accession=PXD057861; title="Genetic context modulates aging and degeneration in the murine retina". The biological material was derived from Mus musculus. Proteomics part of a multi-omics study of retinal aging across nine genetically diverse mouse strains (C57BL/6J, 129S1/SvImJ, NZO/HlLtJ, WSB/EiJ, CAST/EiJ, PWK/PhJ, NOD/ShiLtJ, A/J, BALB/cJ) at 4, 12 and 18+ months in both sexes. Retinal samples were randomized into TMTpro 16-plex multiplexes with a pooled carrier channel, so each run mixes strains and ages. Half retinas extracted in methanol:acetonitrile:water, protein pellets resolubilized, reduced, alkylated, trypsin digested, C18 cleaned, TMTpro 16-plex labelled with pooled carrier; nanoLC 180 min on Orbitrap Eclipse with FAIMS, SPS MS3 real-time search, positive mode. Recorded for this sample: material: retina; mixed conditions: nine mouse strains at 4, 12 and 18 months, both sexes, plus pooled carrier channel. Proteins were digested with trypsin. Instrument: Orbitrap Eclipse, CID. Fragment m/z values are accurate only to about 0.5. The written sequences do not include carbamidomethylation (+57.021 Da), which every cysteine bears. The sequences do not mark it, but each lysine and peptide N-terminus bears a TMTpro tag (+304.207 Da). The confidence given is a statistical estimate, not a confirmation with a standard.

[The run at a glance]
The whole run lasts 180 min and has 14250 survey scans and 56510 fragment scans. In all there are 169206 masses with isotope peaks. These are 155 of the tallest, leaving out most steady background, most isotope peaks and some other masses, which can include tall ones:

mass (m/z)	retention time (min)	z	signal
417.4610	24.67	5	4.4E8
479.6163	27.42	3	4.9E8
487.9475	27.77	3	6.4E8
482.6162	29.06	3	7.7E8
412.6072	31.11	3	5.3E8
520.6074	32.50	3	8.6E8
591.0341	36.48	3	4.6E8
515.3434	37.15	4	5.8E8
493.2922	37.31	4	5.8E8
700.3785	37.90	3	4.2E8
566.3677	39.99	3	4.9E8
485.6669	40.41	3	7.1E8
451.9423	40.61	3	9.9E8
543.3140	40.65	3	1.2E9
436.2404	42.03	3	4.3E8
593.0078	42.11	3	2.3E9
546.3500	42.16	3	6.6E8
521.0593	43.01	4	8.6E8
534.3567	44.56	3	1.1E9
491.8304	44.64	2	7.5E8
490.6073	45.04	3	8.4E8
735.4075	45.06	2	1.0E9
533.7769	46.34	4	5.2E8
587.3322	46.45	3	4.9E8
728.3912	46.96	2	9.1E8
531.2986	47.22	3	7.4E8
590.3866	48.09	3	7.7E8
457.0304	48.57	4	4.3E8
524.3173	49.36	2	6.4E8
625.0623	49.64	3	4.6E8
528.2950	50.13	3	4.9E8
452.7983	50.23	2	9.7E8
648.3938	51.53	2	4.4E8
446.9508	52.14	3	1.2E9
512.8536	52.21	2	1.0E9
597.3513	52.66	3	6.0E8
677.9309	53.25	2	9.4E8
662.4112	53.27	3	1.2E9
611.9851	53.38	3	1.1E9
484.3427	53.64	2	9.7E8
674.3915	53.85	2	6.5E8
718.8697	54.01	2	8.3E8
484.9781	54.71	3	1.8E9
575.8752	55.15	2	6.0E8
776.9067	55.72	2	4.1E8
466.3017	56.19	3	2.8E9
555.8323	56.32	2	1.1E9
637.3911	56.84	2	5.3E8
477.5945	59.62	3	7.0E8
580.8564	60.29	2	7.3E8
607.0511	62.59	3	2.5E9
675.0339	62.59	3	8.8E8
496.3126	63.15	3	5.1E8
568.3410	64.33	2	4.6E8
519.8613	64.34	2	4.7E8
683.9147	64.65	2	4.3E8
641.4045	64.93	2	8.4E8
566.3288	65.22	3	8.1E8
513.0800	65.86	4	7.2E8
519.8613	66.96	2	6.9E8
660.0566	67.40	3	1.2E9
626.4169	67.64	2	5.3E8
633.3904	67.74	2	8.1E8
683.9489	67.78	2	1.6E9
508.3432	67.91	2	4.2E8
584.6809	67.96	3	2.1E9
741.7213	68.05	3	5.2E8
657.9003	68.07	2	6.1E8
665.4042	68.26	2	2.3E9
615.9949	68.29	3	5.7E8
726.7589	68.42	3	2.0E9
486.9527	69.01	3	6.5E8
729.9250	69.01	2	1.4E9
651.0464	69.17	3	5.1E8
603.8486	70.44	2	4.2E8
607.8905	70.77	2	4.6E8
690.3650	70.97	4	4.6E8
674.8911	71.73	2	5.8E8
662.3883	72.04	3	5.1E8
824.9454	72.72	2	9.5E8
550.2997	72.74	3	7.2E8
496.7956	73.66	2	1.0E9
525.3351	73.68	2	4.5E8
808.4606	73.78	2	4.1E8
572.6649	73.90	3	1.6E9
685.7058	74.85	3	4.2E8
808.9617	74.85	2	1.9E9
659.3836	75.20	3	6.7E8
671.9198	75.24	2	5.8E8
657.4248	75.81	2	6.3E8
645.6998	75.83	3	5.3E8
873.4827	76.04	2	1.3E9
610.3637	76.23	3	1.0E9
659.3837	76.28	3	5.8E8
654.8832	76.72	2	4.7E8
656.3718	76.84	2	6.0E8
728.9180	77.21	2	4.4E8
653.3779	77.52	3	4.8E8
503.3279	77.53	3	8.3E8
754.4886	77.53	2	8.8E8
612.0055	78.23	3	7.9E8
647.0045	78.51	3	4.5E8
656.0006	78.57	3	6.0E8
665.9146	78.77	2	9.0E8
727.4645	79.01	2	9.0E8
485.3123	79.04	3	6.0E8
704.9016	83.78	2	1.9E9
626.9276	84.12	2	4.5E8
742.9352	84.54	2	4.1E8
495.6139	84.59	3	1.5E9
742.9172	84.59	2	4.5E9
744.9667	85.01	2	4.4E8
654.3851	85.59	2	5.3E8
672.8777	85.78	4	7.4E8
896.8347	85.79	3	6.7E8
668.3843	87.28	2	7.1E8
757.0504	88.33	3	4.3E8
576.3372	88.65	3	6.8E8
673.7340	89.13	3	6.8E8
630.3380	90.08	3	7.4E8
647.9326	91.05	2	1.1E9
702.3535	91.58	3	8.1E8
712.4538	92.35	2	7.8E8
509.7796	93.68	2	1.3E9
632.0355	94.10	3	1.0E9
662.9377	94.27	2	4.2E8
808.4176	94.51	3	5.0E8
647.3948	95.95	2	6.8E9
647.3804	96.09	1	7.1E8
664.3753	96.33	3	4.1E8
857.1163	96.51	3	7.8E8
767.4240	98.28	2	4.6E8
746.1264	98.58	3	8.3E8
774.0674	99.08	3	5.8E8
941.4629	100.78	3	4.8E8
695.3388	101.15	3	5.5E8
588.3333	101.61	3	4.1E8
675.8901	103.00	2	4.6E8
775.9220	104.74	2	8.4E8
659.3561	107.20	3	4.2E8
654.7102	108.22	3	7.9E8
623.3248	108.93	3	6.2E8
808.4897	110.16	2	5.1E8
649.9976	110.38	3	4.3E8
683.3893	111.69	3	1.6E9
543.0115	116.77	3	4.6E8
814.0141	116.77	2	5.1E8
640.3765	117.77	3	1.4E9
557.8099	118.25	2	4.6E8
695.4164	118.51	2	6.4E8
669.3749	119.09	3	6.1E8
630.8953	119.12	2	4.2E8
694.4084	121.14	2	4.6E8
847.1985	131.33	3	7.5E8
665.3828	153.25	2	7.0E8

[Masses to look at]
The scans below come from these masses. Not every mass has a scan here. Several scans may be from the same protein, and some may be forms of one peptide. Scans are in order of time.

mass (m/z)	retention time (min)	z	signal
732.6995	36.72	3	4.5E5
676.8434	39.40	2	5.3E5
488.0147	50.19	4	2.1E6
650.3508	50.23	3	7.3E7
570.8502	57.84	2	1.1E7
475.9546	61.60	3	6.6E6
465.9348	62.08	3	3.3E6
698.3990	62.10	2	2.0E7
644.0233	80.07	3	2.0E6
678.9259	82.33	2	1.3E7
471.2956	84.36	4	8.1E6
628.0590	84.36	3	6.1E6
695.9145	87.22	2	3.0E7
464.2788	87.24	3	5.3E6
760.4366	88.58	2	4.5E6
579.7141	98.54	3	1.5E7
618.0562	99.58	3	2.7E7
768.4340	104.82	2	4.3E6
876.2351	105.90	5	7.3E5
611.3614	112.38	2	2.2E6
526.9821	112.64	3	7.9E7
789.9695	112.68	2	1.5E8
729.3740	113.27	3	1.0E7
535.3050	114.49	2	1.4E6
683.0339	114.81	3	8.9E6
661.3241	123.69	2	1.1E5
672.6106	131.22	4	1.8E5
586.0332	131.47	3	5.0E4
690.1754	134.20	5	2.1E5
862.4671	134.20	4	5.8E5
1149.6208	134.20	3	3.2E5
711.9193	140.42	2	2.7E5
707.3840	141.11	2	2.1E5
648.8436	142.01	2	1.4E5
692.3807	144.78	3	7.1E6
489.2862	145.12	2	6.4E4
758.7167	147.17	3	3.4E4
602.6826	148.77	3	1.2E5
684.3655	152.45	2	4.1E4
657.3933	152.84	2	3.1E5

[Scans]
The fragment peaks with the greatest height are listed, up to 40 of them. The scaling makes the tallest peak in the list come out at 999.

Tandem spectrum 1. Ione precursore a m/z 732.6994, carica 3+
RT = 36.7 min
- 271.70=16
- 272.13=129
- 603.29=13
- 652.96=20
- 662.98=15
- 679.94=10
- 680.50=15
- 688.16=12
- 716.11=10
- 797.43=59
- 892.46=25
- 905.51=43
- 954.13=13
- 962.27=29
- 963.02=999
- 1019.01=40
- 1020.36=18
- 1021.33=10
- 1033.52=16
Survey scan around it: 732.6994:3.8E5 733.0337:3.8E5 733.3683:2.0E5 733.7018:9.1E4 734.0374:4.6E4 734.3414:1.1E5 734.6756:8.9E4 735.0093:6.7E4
Potential peptides: {"SCPGADKGPDTDDPR": 0.90}
Source protein: Protein kinase C alpha type (Prkca, P20444)
Labelled peaks: y2 +PR 272.13; y9++ 652.96; b6 892.46; b12++ 905.51; b13++ +D 963.02

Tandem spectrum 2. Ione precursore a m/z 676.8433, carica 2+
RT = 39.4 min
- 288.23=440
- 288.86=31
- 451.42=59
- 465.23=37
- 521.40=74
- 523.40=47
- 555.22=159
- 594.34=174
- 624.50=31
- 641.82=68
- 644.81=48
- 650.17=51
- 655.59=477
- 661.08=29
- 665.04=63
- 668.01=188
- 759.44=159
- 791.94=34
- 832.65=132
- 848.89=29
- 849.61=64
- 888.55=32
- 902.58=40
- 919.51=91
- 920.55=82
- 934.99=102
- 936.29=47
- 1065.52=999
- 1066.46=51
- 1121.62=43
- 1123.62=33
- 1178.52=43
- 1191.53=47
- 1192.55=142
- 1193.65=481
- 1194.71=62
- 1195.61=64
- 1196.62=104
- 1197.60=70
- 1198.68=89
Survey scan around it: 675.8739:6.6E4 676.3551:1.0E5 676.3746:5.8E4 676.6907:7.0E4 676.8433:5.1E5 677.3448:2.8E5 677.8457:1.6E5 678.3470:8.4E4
Potential peptides: {"CEPASTDLR": 0.95}
Source protein: SH3-containing GRB2-like protein 3-interacting protein 1 (Sgip1, Q8VD37)
Labelled peaks: y2 +LR 288.23; y7 759.44; y8 +E 888.55; b1 +C 465.23; b2 +E 594.34; b7 1065.52; b8 +L 1178.52; p-H2O++ 668.01; b7 M+1 1066.46

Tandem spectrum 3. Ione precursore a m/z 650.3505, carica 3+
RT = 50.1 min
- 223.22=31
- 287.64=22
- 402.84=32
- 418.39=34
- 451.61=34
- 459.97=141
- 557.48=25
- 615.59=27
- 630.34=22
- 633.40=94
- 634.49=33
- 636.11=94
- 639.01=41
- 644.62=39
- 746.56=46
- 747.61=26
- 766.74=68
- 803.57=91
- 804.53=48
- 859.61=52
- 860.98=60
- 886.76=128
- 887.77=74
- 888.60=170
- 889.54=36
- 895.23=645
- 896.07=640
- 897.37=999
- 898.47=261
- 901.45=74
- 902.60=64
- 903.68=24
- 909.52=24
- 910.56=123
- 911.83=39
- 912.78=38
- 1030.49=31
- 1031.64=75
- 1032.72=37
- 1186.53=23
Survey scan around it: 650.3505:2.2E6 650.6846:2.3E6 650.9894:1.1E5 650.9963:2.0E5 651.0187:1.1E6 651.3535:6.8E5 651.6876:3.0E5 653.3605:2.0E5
Potential peptides: {"LSQIGVENTEENRR": 0.99}
Source protein: Fructose-bisphosphate aldolase C (Aldoc, P05063)
Labelled peaks: y3++ +NRR 223.22; y4++ +E 287.64; y7++ +NTE 459.97; b1 +L 418.39; b3 +SQ 633.40; b4 +I 746.56; b5 +G 803.57; b7 +VE 1031.64; y7-NH3 901.45; y8-NH3 1030.49; b3 M+1 634.49; b4 M+1 747.61; b7 M+1 1032.72

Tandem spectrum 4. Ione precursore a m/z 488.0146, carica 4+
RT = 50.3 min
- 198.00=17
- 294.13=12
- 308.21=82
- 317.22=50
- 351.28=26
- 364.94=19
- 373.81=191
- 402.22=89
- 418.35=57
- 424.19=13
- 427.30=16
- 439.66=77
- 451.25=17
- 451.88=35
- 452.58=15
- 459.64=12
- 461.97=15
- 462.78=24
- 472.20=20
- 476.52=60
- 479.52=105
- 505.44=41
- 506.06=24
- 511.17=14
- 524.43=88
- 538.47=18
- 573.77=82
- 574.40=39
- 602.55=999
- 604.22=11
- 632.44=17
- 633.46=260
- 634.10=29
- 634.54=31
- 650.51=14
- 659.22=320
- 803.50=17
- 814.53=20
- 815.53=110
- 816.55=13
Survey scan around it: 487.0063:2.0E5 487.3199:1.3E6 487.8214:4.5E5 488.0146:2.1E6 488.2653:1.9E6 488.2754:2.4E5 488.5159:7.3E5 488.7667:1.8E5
Potential peptides: {"LSQIGVENTEENRR": 0.99}
Source protein: Fructose-bisphosphate aldolase C (Aldoc, P05063)
Labelled peaks: y4 574.40; y8++ 524.43; y10++ +GV 602.55; y11++ +I 659.22; y11+++ 439.66; b1 +L 418.35; b2 +S 505.44; b3 +Q 633.46; b4++ +I 373.81; y10+++ or b5++ 402.22; y9++ or b8++ 573.77

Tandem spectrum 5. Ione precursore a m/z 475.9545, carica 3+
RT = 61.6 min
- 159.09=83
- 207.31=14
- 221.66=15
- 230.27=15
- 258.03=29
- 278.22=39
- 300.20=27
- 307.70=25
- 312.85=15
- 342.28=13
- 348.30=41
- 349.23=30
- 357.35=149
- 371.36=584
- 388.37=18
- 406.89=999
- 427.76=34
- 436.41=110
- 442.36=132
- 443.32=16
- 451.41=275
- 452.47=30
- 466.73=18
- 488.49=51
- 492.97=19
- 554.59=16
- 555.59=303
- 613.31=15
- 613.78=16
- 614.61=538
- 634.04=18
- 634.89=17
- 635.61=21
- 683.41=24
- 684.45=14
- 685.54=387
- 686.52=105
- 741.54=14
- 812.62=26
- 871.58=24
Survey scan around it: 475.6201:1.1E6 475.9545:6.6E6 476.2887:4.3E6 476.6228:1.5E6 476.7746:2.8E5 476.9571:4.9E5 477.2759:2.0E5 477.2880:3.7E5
Potential peptides: {"HLGEPHK": 0.40}
Source protein: Insulin-induced gene 2 protein (Insig2, Q91WG1) (or a close relative), if the peptide is right
Labelled peaks: y1 +K 451.41; y3 +PH 685.54; y5 +GE 871.58; y5++ 436.41; b1 +H 442.36; b2 +L 555.59; b2++ 278.22; b4 +GE 741.54; b4++ 371.36; b6++ +PH 488.49; b1 M+1 443.32; y1 M+1 452.47; y3 M+1 686.52

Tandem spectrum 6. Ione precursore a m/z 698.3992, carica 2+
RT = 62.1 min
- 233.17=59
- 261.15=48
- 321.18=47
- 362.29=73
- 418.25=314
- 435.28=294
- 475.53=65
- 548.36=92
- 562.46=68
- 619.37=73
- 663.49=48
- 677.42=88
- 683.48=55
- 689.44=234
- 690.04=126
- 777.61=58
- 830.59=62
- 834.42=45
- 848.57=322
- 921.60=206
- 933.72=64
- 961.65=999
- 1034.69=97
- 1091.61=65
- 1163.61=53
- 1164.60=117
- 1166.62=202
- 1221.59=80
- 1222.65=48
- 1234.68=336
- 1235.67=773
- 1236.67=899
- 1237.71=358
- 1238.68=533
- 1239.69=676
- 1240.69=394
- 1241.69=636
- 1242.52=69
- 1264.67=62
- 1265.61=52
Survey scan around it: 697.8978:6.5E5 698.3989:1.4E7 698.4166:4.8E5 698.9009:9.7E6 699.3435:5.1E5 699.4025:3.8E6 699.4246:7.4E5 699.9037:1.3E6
Potential peptides: {"GLSQSALPYR": 0.99}
Source protein: Small ribosomal subunit protein uS15 (Rps13, P62301)
Labelled peaks: y3 +PYR 435.28; y4 +L 548.36; y5 +A 619.37; y7 +QS 834.42; y8 +S 921.60; y9 +L 1034.69; b1 +G 362.29; b2 +L 475.53; b3 +S 562.46; b5 +QS 777.61; b6 +A 848.57; b7 +L 961.65; b9 +PY 1221.59; y2-NH3 321.18; b6-H2O 830.59; a7 933.72; b9 M+1 1222.65

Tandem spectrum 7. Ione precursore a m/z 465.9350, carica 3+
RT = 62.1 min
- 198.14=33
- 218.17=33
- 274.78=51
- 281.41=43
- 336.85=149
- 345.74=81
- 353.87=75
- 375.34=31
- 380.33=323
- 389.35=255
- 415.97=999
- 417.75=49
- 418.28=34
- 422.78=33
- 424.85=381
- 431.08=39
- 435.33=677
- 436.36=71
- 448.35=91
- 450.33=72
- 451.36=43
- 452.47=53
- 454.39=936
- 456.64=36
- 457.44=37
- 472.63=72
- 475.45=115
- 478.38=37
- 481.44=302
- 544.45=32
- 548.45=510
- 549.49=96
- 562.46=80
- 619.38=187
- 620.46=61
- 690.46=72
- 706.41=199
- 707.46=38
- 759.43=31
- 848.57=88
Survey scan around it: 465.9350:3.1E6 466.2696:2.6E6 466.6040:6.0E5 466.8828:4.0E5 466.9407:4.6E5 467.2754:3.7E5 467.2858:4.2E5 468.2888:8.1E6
The same neutral mass as scan 6, in a different charge state and at about the same time. Recurring here: scan 6's b2, b3, b6, y3, y4 and y5.
Potential peptides: {"GLSQSALPYR": 0.99}
Source protein: Small ribosomal subunit protein uS15 (Rps13, P62301)
Labelled peaks: y3 +PYR 435.33; y3++ 218.17; y4 +L 548.45; y4++ 274.78; y5 +A 619.38; y6 +S 706.41; y6++ 353.87; y7++ +Q 417.75; b2 +GL 475.45; b3 +S 562.46; b4 +Q 690.46; b5++ +S 389.35; b6 +A 848.57; b6++ 424.85; b7++ +L 481.44; b2-H2O 457.44; b3-H2O 544.45; b5-H2O++ 380.33; b6-H2O++ 415.97; y3 M+1 436.36; y4 M+1 549.49; y5 M+1 620.46; y6 M+1 707.46

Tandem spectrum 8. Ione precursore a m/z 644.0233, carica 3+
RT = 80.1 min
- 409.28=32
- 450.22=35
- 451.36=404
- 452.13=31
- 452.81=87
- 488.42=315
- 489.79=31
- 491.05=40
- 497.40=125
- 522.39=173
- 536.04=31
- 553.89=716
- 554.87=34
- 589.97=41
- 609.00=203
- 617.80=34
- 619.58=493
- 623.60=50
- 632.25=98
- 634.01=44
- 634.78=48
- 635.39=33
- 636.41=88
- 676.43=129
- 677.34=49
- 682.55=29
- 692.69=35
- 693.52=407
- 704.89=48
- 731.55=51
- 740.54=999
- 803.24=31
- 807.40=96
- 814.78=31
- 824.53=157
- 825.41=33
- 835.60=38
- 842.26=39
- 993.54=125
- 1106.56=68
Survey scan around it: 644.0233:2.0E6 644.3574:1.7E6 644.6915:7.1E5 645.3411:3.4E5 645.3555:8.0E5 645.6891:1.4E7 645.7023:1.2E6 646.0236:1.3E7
Potential peptides: {"GDLSSASAIMGNAK": 0.99}
Source protein: Hemoglobin subunit beta-1 (Hbb-b1, P02088) (or a close relative)
Labelled peaks: y1 +K 451.36; y2 +A 522.39; y3 +N 636.41; y4 +G 693.52; y5 +M 824.53; b6 835.60; b8 +SA 993.54; b8++ 497.40; b9 +I 1106.56; b9++ 553.89; b10++ +M 619.58; b12++ +GN 704.89; b13++ +A 740.54; y4-NH3 676.43; b7-H2O++ 452.81; b8-H2O++ 488.42; b13-H2O++ 731.55; y5-NH3 or a6 807.40; y5 M+1 825.41

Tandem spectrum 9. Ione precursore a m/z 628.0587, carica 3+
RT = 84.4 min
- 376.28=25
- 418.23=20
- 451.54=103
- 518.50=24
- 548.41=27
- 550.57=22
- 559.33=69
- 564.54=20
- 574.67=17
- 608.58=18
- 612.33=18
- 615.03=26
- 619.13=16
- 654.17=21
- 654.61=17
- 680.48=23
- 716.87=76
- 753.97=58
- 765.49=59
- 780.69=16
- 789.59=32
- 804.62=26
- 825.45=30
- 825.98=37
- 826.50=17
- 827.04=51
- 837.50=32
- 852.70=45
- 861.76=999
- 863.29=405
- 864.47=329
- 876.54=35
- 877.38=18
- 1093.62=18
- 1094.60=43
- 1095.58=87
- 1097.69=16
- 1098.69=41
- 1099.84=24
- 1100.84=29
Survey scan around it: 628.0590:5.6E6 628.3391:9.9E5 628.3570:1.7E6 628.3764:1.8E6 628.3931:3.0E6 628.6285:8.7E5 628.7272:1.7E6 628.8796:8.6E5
Potential peptides: {"AFLESFKK": 0.90}
Source protein: Peripherin-2 (Prph2, P15499)
Labelled peaks: y1 +K 451.54; y6++ 680.48; y7++ +F 753.97; b1 +A 376.28; b4 +FLE 765.49; b5 +S 852.70; y4-NH3 1100.84

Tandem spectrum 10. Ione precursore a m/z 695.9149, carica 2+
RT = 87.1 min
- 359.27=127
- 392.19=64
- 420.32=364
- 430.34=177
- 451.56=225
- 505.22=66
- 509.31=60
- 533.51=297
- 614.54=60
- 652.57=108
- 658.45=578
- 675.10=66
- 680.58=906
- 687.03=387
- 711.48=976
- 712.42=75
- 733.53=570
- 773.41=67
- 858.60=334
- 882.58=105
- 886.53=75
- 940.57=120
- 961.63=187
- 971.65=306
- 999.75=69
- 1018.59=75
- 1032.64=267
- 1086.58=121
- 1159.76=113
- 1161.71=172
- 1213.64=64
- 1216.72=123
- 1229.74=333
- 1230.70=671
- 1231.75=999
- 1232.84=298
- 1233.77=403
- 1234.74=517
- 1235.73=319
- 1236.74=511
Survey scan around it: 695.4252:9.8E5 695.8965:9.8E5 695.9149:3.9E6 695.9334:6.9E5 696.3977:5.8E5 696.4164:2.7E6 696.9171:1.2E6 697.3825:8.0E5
Potential peptides: {"SIIDVEGVVR": 0.99}
Source protein: Aspartate--tRNA ligase, cytoplasmic (Dars1, Q922B2)
Labelled peaks: y4 430.34; y6 +VE 658.45; y7 +D 773.41; y8 +I 886.53; y9 +I 999.75; b1 +S 392.19; b4 +IID 733.53; b6 +VE 961.63; b7 +G 1018.59; b9 +VV 1216.72; p-H2O++ 687.03

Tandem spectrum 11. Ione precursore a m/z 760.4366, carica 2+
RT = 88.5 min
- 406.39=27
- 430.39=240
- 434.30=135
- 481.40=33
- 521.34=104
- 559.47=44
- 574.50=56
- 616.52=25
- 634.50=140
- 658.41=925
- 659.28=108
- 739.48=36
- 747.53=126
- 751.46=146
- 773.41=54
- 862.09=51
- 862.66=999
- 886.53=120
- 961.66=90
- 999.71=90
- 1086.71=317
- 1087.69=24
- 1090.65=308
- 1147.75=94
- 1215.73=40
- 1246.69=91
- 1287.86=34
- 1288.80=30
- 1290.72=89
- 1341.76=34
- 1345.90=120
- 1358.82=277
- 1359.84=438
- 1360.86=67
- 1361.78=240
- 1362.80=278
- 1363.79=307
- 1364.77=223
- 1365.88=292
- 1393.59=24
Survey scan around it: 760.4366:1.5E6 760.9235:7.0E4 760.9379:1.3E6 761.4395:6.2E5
Relative to scan 10, this peptide measures about 129.04 Da heavier. The peaks in common include that scan's y4, y6, y7, y8 and y9. Moved by the same mass: that scan's b1 to 521.34 (b2 here), b4 to 862.66 (b5 here), b6 to 1090.65 (b7 here), b7 to 1147.75 (b8 here), b9 to 1345.90 (b10 here).
Potential peptides: {"ESIIDVEGVVR": 0.99}
Source protein: Aspartate--tRNA ligase, cytoplasmic (Dars1, Q922B2)
Labelled peaks: y4 430.39; y5 +E 559.47; y6 +V 658.41; y7 +D 773.41; y8 +I 886.53; y9 +I 999.71; y10 +S 1086.71; b1 +E 434.30; b2 +S 521.34; b3 +I 634.50; b4 +I 747.53; b5 +D 862.66; b6 +V 961.66; b7 +E 1090.65; b8 +G 1147.75; b9 +V 1246.69; b10 +V 1345.90; b3-H2O 616.52; a1 406.39; p-H2O++ 751.46; y6 M+1 659.28; y10 M+1 1087.69

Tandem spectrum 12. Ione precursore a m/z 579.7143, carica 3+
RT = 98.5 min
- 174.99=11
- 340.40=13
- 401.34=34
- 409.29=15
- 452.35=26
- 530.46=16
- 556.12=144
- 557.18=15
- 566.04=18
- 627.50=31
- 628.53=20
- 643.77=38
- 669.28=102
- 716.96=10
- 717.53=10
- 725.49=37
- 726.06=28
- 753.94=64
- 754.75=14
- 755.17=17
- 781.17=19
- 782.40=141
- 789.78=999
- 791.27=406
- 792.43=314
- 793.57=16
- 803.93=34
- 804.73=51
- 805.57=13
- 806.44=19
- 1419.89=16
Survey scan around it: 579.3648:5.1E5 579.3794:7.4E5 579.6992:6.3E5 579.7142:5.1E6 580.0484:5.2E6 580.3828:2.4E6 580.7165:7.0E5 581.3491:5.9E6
Potential peptides: {"FLLKPELLR": 0.99}
Source protein: Spliceosome RNA helicase Ddx39b (Ddx39b, Q9Z1N5) (or a close relative)
Labelled peaks: y3 +LLR 401.34; y4 +E 530.46; y5 +P 627.50; y8++ +LLK 643.77; b1 +F 452.35; b4++ +LLK 556.12; b6++ +PE 669.28; b7++ +L 725.49; b8++ +L 782.40

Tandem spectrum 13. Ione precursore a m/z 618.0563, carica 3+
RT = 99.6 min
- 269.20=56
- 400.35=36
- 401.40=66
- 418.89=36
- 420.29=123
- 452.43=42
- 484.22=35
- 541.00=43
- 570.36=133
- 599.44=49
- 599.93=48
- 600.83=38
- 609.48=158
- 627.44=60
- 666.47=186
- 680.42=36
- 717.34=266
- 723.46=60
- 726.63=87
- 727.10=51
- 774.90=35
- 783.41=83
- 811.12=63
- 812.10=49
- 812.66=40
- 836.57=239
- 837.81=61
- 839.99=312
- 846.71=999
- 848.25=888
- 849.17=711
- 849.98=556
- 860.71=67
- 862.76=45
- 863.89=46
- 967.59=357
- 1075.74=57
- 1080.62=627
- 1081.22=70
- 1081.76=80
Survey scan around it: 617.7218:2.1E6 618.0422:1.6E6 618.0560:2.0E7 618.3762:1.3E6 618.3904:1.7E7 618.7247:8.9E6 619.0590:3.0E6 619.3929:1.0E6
Compared with scan 12, the neutral mass is about 115.03 Da heavier. The peaks in common include that scan's y3 and y5. Shifted by that mass, divided by the ion's charge: scan 12's b6++ to 726.63 (b7++ here), b7++ to 783.41 (b8++ here), b8++ to 839.99 (b9++ here).
Potential peptides: {"DFLLKPELLR": 0.90}
Source protein: Spliceosome RNA helicase Ddx39b (Ddx39b, Q9Z1N5) (or a close relative)
Labelled peaks: y3 +LLR 401.40; y5 +PE 627.44; b1 +D 420.29; b3 +FL 680.42; b7++ 726.63; b8++ +L 783.41; b9++ +L 839.99; y5-H2O 609.48; y9++ or b7-H2O++ 717.34

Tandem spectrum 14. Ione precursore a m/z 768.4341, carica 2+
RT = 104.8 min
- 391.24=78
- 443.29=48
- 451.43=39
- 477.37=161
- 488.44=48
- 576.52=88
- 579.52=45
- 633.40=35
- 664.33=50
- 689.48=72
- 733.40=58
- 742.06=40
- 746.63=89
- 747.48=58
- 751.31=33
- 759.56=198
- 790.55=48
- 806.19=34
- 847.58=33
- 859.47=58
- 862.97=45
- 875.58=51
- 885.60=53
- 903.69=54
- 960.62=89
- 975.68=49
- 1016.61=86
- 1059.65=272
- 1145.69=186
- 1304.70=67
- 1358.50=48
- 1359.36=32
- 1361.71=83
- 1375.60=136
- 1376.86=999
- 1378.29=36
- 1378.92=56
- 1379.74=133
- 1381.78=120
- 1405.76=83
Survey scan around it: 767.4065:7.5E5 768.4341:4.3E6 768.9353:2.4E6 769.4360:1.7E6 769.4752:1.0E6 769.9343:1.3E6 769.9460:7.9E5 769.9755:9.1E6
Potential peptides: {"GDVLTLLESER": 0.99}
Source protein: Small ribosomal subunit protein eS28 (Rps28, P62858)
Labelled peaks: y3 +SER 391.24; y5 +LE 633.40; y6 +L 746.63; y7 +T 847.58; y8 +L 960.62; y9 +V 1059.65; b2 +GD 477.37; b3 +V 576.52; b4 +L 689.48; b5 +T 790.55; b6 +L 903.69; b7 +L 1016.61; b8 +E 1145.69; b10 +SE 1361.71; b6-H2O 885.60; a6 875.58; p-H2O++ 759.56

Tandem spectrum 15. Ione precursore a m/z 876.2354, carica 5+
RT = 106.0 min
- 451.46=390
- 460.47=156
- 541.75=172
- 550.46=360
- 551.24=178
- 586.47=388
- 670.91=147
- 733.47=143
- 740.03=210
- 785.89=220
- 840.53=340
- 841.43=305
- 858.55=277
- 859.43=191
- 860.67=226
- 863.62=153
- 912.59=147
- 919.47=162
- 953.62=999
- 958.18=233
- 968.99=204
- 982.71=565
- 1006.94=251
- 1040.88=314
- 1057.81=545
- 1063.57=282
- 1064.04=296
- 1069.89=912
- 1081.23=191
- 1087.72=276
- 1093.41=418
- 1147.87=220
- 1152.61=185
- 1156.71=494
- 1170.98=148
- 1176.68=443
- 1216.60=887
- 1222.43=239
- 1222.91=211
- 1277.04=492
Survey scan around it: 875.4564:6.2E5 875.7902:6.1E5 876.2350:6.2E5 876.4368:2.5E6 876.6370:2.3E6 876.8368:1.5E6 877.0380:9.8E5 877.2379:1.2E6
Potential peptides: {"EVMSVSYASTNLEWLHGCPPPYHTFEEPTYVK": 0.90}
Source protein: Cytochrome c oxidase subunit 1 (Mtco1, P00397)
Labelled peaks: y1 +K 451.46; y2 +V 550.46; y21+++ 968.99; y22+++ +N 1006.94; y24+++ +ST 1069.89; y25+++ +A 1093.41; y26+++ +Y 1147.87; b13++ 858.55; b29+++ 1222.43; b30+++ +Y 1277.04; b4-H2O 733.47; b6-H2O 919.47; y6 or y23+++ 1040.88

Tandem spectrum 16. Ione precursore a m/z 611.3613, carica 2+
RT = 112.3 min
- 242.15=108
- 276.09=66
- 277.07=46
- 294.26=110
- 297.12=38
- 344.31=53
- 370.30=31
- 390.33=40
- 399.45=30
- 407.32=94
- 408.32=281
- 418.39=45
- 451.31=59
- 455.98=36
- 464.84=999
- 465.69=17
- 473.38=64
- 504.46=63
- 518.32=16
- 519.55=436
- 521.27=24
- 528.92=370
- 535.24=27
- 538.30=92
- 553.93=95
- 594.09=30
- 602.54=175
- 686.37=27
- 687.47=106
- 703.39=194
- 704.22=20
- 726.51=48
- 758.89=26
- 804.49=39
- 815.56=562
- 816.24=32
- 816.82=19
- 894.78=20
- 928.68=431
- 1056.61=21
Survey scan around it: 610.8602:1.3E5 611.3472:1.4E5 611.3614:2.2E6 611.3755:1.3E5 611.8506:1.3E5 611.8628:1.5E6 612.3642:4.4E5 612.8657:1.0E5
Potential peptides: {"LTPAQLQF": 0.99}
Source protein: Cytochrome c oxidase assembly factor 3 homolog, mitochondrial (Coa3, Q9D2R6)
Labelled peaks: y2 +QF 294.26; y3 +L 407.32; y4 +Q 535.24; y6 +PA 703.39; y7 +T 804.49; b1 +L 418.39; b2 +T 519.55; b4 +PA 687.47; b5 +Q 815.56; b6 +L 928.68; b7 +Q 1056.61; y4-NH3 518.32; y6-NH3 686.37; p-H2O++ 602.54; y6 M+1 704.22

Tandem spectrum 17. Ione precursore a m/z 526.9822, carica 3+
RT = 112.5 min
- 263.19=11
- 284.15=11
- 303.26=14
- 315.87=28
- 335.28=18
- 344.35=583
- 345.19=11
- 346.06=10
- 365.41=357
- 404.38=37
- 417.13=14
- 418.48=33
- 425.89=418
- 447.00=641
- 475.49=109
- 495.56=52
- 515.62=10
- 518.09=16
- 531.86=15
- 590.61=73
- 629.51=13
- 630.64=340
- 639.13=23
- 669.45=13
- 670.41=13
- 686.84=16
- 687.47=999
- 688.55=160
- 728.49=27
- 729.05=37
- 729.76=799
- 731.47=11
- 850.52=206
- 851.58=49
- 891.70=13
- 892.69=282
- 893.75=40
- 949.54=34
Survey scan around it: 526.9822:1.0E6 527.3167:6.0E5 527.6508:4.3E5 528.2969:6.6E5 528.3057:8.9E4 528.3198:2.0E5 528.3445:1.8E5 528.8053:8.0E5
Potential peptides: {"LLVVYPWTQR": 0.99}
Source protein: Hemoglobin subunit beta-1 (Hbb-b1, P02088) (or a close relative)
Labelled peaks: y3 +TQR 404.38; y4 +W 590.61; y5 +P 687.47; y5++ 344.35; y6 +Y 850.52; y6++ 425.89; y7 +V 949.54; y7++ 475.49; b1 +L 418.48; b3 +LV 630.64; b3++ 315.87; b4 +V 729.76; b4++ 365.41; b5 +Y 892.69; b5++ 447.00; b6++ +P 495.56; b8++ +WT 639.13; y5 M+1 688.55; y6 M+1 851.58; b5 M+1 893.75

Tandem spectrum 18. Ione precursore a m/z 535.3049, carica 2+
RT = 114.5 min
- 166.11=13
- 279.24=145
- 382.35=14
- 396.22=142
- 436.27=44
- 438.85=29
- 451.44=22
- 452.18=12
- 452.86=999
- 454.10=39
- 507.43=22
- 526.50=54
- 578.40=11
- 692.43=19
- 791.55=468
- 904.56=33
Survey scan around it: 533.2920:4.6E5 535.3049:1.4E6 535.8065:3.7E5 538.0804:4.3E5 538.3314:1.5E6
Potential peptides: {"CIGGVIF": 0.99}
Source protein: Fructose-bisphosphate aldolase C (Aldoc, P05063)
Labelled peaks: y1 +F 166.11; y2 +I 279.24; b2 +CI 578.40; b4 +GG 692.43; b5 +V 791.55; b6 +I 904.56; p-H2O++ 526.50

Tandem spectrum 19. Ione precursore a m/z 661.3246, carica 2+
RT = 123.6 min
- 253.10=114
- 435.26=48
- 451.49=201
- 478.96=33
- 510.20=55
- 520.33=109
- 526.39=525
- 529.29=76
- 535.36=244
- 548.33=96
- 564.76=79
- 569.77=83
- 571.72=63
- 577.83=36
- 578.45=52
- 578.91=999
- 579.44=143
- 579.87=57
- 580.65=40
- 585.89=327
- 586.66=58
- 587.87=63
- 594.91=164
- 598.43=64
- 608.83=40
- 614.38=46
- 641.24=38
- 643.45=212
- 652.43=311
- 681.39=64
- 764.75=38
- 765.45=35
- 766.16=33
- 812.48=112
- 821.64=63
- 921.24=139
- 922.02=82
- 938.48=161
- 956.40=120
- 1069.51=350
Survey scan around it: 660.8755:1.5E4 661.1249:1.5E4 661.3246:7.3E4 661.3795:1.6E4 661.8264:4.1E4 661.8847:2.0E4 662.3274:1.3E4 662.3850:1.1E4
Potential peptides: {"NDFMGSLSF": 0.99}
Source protein: Protein kinase C alpha type (Prkca, P20444) (or a close relative)
Labelled peaks: y2 +SF 253.10; y5 +GSL 510.20; y6 +M 641.24; b3 +NDF 681.39; b4 +M 812.48; b6 +GS 956.40; b7 +L 1069.51; y4-H2O 435.26; b6-H2O 938.48; p-H2O++ 652.43

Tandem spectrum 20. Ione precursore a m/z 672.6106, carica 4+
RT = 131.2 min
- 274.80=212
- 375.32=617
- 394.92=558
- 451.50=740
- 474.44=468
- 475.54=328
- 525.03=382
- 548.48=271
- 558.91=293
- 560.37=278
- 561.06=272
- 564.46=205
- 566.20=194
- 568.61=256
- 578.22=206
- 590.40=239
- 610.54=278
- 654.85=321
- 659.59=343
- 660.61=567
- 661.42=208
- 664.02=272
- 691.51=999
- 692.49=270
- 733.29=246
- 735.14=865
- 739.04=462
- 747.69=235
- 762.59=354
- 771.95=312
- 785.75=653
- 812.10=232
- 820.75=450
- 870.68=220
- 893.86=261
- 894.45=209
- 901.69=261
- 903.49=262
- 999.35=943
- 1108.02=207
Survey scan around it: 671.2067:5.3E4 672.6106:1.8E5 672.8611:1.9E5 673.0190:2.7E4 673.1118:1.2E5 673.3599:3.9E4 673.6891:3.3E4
Potential peptides: {"SVSLPIFSSFVTSQDENAVSLR": 0.99}
Source protein: Ribosomal L1 domain-containing protein 1 (Rsl1d1, Q8BVY0)
Labelled peaks: y3 +SLR 375.32; y4 +V 474.44; y6 +NA 659.59; y8 +DE 903.49; y11++ +TSQ 610.54; y13++ +FV 733.29; y15++ +SS 820.75; y18++ +PIF 999.35; b4 691.51; b6 +PI 901.69; b8++ +FS 568.61; b11++ +SFV 735.14; b12++ +T 785.75; b18++ 1108.02; b3-H2O 560.37; y7++ or b5++ 394.92; b4 M+1 692.49

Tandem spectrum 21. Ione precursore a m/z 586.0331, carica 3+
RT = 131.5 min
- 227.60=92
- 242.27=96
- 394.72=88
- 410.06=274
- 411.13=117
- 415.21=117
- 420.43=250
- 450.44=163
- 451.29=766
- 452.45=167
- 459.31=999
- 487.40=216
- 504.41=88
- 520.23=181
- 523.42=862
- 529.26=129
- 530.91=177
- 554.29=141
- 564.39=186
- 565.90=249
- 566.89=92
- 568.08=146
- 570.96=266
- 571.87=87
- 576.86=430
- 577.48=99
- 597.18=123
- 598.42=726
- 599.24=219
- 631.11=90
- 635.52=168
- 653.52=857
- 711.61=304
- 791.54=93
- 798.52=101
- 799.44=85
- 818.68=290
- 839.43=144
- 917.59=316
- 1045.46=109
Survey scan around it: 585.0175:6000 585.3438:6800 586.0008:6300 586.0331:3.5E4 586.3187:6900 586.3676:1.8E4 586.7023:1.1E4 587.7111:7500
Potential peptides: {"IADTLVQIFK": 0.99}
Source protein: Aspartate--tRNA ligase, cytoplasmic (Dars1, Q922B2)
Labelled peaks: y1 +K 451.29; y2 +F 598.42; y3 +I 711.61; y4 +Q 839.43; y4++ 420.43; y7++ +TLV 576.86; b5 818.68; b5++ 410.06; b6 +V 917.59; b6++ 459.31; b7 +Q 1045.46; b7++ 523.42; b9++ +IF 653.52; y7-H2O++ 568.08; b6-H2O++ 450.44; b8-H2O++ 570.96; y1 M+1 452.45; y2 M+1 599.24

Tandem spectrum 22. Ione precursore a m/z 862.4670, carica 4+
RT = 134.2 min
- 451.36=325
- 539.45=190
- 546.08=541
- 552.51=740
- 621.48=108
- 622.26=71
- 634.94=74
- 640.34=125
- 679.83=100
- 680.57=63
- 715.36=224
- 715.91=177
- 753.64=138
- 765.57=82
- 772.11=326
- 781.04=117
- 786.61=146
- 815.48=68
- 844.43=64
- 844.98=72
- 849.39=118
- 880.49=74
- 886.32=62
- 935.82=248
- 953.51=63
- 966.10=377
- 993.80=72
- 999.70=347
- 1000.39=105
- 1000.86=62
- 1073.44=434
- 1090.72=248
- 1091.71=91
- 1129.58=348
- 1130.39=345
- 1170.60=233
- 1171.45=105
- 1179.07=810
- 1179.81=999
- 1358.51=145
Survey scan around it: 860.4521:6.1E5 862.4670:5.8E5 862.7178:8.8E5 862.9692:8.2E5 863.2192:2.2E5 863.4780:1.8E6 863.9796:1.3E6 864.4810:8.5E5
Potential peptides: {"YNTDAMSTAVALNNVQFLVPIDGGVTK": 0.90}
Source protein: SH3-containing GRB2-like protein 3-interacting protein 1 (Sgip1, Q8VD37)
Labelled peaks: y1 +K 451.36; y2 +T 552.51; y5 +GGV 765.57; y6 +D 880.49; y7 +I 993.80; y8 +P 1090.72; y8++ 546.08; y15++ 953.51; b6 1000.39; b10 1358.51; b10++ 679.83; b11++ +A 715.36; b12++ +L 772.11; b14++ +NN 886.32; b15++ +V 935.82; b16++ +Q 999.70; b17++ +F 1073.44; b18++ +L 1129.58; b19++ +V 1179.07; y8 M+1 1091.71

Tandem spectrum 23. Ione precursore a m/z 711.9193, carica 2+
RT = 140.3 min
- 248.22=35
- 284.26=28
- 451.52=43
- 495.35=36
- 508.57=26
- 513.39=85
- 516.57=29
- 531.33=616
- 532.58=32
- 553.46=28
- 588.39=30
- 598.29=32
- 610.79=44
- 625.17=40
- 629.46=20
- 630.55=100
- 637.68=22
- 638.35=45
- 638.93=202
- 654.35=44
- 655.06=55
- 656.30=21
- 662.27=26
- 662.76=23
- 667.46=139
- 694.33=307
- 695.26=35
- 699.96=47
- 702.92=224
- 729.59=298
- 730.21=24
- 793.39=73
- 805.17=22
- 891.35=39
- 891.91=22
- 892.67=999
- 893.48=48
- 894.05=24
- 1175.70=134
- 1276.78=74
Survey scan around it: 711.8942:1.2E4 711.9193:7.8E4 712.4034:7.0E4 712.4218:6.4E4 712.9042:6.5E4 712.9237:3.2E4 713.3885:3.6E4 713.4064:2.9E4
Relative to scan 17, the neutral mass is about 156.10 Da lighter. The peaks in common include that scan's b3 and b4. Shifted by that mass: that scan's y3 to 248.22 (y2 here), y5 to 531.33 (y4 here), y6 to 694.33 (y5 here), y7 to 793.39 (y6 here).
Potential peptides: {"LLVVYPWTQ": 0.99}
Source protein: Hemoglobin subunit beta-1 (Hbb-b1, P02088) (or a close relative)
Labelled peaks: y2 +TQ 248.22; y4 +PW 531.33; y5 +Y 694.33; y6 +V 793.39; b3 +LLV 630.55; b4 +V 729.59; b7 +YPW 1175.70; b8 +T 1276.78; b2-H2O 513.39; y7 or b5 892.67; p-H2O++ 702.92; y5 M+1 695.26

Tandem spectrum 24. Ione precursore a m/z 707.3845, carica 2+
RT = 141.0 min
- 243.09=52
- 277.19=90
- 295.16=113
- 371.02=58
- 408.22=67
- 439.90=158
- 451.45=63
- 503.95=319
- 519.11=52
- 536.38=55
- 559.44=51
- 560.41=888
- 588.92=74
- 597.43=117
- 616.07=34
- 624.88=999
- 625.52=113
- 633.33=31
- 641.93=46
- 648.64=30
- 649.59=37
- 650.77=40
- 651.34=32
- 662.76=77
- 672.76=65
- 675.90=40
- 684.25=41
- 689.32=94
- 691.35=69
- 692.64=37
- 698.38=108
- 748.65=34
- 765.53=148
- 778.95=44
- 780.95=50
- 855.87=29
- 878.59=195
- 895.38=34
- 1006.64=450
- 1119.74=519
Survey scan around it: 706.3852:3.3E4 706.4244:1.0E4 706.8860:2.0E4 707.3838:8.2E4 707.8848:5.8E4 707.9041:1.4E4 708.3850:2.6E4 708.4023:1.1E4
Potential peptides: {"TIDMLQIEF": 0.99}
Source protein: Peripherin-2 (Prph2, P15499)
Labelled peaks: y2 +EF 295.16; y3 +I 408.22; y4 +Q 536.38; y5 +L 649.59; y7 +DM 895.38; b4 765.53; b5 +L 878.59; b6 +Q 1006.64; b7 +I 1119.74; y2-H2O 277.19; p-H2O++ 698.38

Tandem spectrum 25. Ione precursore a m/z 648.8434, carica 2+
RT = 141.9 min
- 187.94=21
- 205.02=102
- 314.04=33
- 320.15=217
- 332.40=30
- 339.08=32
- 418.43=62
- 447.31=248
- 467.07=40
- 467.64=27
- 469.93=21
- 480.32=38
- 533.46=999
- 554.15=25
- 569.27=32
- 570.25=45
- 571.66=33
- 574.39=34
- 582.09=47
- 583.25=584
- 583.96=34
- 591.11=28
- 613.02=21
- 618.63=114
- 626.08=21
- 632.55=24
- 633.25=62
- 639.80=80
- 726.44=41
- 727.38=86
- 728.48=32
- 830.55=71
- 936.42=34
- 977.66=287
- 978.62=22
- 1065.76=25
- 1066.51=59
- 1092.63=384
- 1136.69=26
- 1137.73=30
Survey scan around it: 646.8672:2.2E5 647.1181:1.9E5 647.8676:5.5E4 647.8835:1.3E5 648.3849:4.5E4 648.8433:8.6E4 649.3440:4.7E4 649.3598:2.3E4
Potential peptides: {"IDIPSFDW": 0.99}
Source protein: 4-aminobutyrate aminotransferase, mitochondrial (Abat, P61922)
Labelled peaks: y1 +W 205.02; y2 +D 320.15; y3 +F 467.07; y4 +S 554.15; b1 +I 418.43; b2 +D 533.46; b5 +IPS 830.55; b6 +F 977.66; b7 +D 1092.63; y5-H2O 633.25; a3 618.63; p-H2O++ 639.80; b6 M+1 978.62

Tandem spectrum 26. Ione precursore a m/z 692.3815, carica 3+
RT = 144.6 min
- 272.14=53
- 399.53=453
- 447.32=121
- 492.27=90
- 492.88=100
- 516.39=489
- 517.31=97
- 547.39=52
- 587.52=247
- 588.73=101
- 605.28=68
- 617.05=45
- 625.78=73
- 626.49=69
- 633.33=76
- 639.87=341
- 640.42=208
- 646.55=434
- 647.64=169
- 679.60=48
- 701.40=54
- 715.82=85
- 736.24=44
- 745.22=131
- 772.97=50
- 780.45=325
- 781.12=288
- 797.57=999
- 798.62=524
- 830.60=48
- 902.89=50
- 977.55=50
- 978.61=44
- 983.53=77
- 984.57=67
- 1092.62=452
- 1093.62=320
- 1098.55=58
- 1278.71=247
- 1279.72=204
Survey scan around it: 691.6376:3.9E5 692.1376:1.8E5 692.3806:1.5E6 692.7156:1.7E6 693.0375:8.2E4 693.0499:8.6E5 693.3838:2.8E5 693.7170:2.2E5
Compared with scan 25, this peptide measures about 778.45 Da heavier. The peaks in common include that scan's b5, b6 and b7. Shifted by that mass: that scan's y1 to 983.53 (y8 here), y2 to 1098.55 (y9 here).
Potential peptides: {"IDIPSFDWPIAPFPR": 0.99}
Source protein: 4-aminobutyrate aminotransferase, mitochondrial (Abat, P61922)
Labelled peaks: y2 +PR 272.14; y4 +PF 516.39; y5 +A 587.52; y7 +PI 797.57; y7++ 399.53; y8 +W 983.53; y8++ 492.27; y9 +D 1098.55; y12++ +PSF 715.82; b3 +IDI 646.55; b5 +PS 830.60; b6 +F 977.55; b7 +D 1092.62; b8 +W 1278.71; b8++ 639.87; b10++ +PI 745.22; b11++ +A 780.45; b13++ +PF 902.89; b9-H2O++ 679.60; b10-H2O++ 736.24; y4 M+1 517.31; b3 M+1 647.64; y7 M+1 798.62; b7 M+1 1093.62; b8 M+1 1279.72

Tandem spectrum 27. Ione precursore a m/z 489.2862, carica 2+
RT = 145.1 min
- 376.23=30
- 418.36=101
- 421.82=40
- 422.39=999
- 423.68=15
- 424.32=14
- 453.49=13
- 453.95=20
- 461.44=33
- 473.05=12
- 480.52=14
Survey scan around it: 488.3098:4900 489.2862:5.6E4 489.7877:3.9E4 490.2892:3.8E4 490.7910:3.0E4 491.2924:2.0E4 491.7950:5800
Potential peptides: no reliable match

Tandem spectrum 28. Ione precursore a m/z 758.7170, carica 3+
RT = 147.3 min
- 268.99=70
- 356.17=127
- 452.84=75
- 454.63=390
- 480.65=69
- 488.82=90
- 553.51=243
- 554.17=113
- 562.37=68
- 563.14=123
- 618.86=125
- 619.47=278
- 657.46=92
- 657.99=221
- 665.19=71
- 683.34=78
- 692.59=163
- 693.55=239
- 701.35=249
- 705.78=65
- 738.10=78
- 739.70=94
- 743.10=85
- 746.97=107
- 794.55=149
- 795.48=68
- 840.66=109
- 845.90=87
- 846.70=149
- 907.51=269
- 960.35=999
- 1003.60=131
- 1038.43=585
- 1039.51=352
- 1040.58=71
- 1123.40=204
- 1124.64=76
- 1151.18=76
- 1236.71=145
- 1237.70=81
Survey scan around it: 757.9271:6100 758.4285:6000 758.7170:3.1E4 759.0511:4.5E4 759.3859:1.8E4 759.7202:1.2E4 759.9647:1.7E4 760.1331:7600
Potential peptides: {"FEVNISELPDEIDISSY": 0.90}
Source protein: Spliceosome RNA helicase Ddx39b (Ddx39b, Q9Z1N5)
Labelled peaks: y2 +SY 268.99; y3 +S 356.17; y9 1038.43; b4 794.55; b5 +I 907.51; b7++ +SE 562.37; b8 +L 1236.71; b8++ 618.86; b12++ 845.90; b14++ +DI 960.35; b15++ +S 1003.60; b4 M+1 795.48; y9 M+1 1039.51; b8 M+1 1237.70

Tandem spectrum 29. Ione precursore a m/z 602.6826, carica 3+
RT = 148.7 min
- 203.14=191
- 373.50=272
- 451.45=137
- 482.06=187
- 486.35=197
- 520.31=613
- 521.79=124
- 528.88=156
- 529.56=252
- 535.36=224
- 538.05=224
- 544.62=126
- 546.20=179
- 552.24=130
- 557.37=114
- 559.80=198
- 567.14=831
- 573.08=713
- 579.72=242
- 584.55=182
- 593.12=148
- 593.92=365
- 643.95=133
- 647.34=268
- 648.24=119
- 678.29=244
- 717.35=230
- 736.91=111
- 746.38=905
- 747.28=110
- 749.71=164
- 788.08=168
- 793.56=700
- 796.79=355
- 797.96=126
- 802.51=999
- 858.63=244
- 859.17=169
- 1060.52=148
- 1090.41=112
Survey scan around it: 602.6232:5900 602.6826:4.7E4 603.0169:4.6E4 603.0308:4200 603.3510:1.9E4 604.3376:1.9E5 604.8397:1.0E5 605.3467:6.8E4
Potential peptides: {"QVDVPTLTGAFGILA": 0.99}
Source protein: ATP synthase F(1) complex subunit delta, mitochondrial (Atp5f1d, Q9D3D9)
Labelled peaks: y2 +LA 203.14; y5 +FGI 520.31; y11 1060.52; b3 +QVD 647.34; b7++ 529.56; b8++ +T 579.72; b10++ +GA 643.95; b11++ +F 717.35; b13++ +GI 802.51; b14++ +L 859.17; b12-H2O++ 736.91; b13-H2O++ 793.56; b4 or b12++ 746.38; b3 M+1 648.24

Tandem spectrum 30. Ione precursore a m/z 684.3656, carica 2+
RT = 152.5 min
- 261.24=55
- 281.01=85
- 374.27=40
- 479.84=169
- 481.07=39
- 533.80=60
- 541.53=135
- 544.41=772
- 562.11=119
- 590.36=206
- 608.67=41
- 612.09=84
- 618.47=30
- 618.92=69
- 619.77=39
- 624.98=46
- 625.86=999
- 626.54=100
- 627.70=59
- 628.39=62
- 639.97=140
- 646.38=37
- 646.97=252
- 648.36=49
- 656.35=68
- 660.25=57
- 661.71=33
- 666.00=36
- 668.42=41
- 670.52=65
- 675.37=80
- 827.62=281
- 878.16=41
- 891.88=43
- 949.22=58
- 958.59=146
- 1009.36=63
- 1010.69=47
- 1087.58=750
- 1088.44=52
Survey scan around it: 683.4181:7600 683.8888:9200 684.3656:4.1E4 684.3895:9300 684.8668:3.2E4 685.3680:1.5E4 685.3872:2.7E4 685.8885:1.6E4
Potential peptides: {"LYFVMEYV": 0.98}
Source protein: Protein kinase C alpha type (Prkca, P20444) (or a close relative)
Labelled peaks: y2 +YV 281.01; y4 +ME 541.53; b4 827.62; b5 +M 958.59; b6 +E 1087.58; p-H2O++ 675.37; b6 M+1 1088.44

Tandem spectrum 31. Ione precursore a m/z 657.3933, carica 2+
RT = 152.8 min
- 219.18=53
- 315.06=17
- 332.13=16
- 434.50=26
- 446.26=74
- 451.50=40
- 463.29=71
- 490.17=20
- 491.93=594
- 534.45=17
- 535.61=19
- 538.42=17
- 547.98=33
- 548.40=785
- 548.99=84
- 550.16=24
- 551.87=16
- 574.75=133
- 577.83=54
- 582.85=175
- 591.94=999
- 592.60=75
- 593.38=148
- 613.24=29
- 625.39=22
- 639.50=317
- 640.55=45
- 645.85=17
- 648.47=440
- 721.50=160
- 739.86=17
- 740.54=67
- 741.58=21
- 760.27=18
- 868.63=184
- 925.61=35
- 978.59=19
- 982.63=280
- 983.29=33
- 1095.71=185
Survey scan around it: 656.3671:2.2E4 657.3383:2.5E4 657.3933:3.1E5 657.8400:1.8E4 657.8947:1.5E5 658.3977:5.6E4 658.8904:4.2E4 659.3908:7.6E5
Potential peptides: {"VAVFFGGLSI": 0.99}
Source protein: Spliceosome RNA helicase Ddx39b (Ddx39b, Q9Z1N5)
Labelled peaks: y2 +SI 219.18; y5 +GGL 446.26; y6 +F 593.38; y7 +F 740.54; b4 721.50; b5 +F 868.63; b6 +G 925.61; b7 +G 982.63; b8 +L 1095.71; p-H2O++ 648.47; y7 M+1 741.58

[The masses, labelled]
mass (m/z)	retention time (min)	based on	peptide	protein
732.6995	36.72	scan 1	SCPGADKGPDTDDPR	Prkca
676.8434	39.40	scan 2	CEPASTDLR	Sgip1
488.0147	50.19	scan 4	LSQIGVENTEENRR	Aldoc
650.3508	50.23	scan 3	LSQIGVENTEENRR	Aldoc
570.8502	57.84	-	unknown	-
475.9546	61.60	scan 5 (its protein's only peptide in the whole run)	HLGEPHK (only a guess)	Insig2 (or a close relative), if the peptide is right (rests on one peptide)
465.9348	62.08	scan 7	GLSQSALPYR	Rps13
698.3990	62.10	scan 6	GLSQSALPYR	Rps13
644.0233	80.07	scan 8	GDLSSASAIMGNAK	Hbb-b1 (or a close relative)
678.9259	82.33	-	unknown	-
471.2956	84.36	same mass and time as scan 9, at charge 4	AFLESFKK	Prph2
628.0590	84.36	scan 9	AFLESFKK	Prph2
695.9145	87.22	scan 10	SIIDVEGVVR	Dars1
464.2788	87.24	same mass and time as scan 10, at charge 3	SIIDVEGVVR	Dars1
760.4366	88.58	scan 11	ESIIDVEGVVR	Dars1
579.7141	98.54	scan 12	FLLKPELLR	Ddx39b (or a close relative)
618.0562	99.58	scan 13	DFLLKPELLR	Ddx39b (or a close relative)
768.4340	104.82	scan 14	GDVLTLLESER	Rps28
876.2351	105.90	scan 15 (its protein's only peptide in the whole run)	EVMSVSYASTNLEWLHGCPPPYHTFEEPTYVK	Mtco1 (rests on one peptide)
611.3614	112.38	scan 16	LTPAQLQF	Coa3
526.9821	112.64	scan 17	LLVVYPWTQR	Hbb-b1 (or a close relative)
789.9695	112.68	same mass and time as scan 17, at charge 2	LLVVYPWTQR	Hbb-b1 (or a close relative)
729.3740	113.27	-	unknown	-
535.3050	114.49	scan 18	CIGGVIF	Aldoc
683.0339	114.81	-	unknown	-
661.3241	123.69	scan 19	NDFMGSLSF	Prkca (or a close relative)
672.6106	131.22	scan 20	SVSLPIFSSFVTSQDENAVSLR	Rsl1d1
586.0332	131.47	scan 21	IADTLVQIFK	Dars1
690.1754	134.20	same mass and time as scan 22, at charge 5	YNTDAMSTAVALNNVQFLVPIDGGVTK	Sgip1
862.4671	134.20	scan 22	YNTDAMSTAVALNNVQFLVPIDGGVTK	Sgip1
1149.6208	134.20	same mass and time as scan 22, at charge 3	YNTDAMSTAVALNNVQFLVPIDGGVTK	Sgip1
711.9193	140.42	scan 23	LLVVYPWTQ	Hbb-b1 (or a close relative)
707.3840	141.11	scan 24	TIDMLQIEF	Prph2
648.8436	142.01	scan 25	IDIPSFDW	Abat
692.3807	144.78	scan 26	IDIPSFDWPIAPFPR	Abat
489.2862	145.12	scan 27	unknown	-
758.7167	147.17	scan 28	FEVNISELPDEIDISSY	Ddx39b
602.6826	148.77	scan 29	QVDVPTLTGAFGILA	Atp5f1d
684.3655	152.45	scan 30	LYFVMEYV	Prkca (or a close relative)
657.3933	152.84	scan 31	VAVFFGGLSI	Ddx39b

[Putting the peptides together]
- Scans 1, 19 and 30: 3 peptides of Protein kinase C alpha type (Prkca, P20444). These scans cover residues 85-99, 253-261 and 413-420 of its 672 residues. 2 of the peptides could also come from a close relative.
- Scans 2 and 22: 2 peptides of SH3-containing GRB2-like protein 3-interacting protein 1 (Sgip1, Q8VD37). These scans cover residues 674-682 and 687-713 of its 806 residues.
- Scans 3, 4 and 18: 2 peptides of Fructose-bisphosphate aldolase C (Aldoc, P05063). These scans cover residues 44-57 and 73-79 of its 363 residues.
- Scans 8, 17 and 23: 3 peptides of Hemoglobin subunit beta-1 (Hbb-b1, P02088). These scans cover residues 32-41 and 47-60 of its 147 residues. 2 of the peptides could also come from a close relative.
- Scans 9 and 24: 2 peptides of Peripherin-2 (Prph2, P15499). These scans cover residues 155-163 and 318-325 of its 346 residues.
- Scans 10, 11 and 21: 3 peptides of Aspartate--tRNA ligase, cytoplasmic (Dars1, Q922B2). These scans cover residues 111-121 and 306-315 of its 501 residues.
- Scans 12, 13, 28 and 31: 4 peptides of Spliceosome RNA helicase Ddx39b (Ddx39b, Q9Z1N5). These scans cover residues 49-58, 145-154 and 407-423 of its 428 residues. 2 of the peptides could also come from a close relative.
- Scans 25 and 26: 2 peptides of 4-aminobutyrate aminotransferase, mitochondrial (Abat, P61922). These scans cover residues 236-250 of its 500 residues.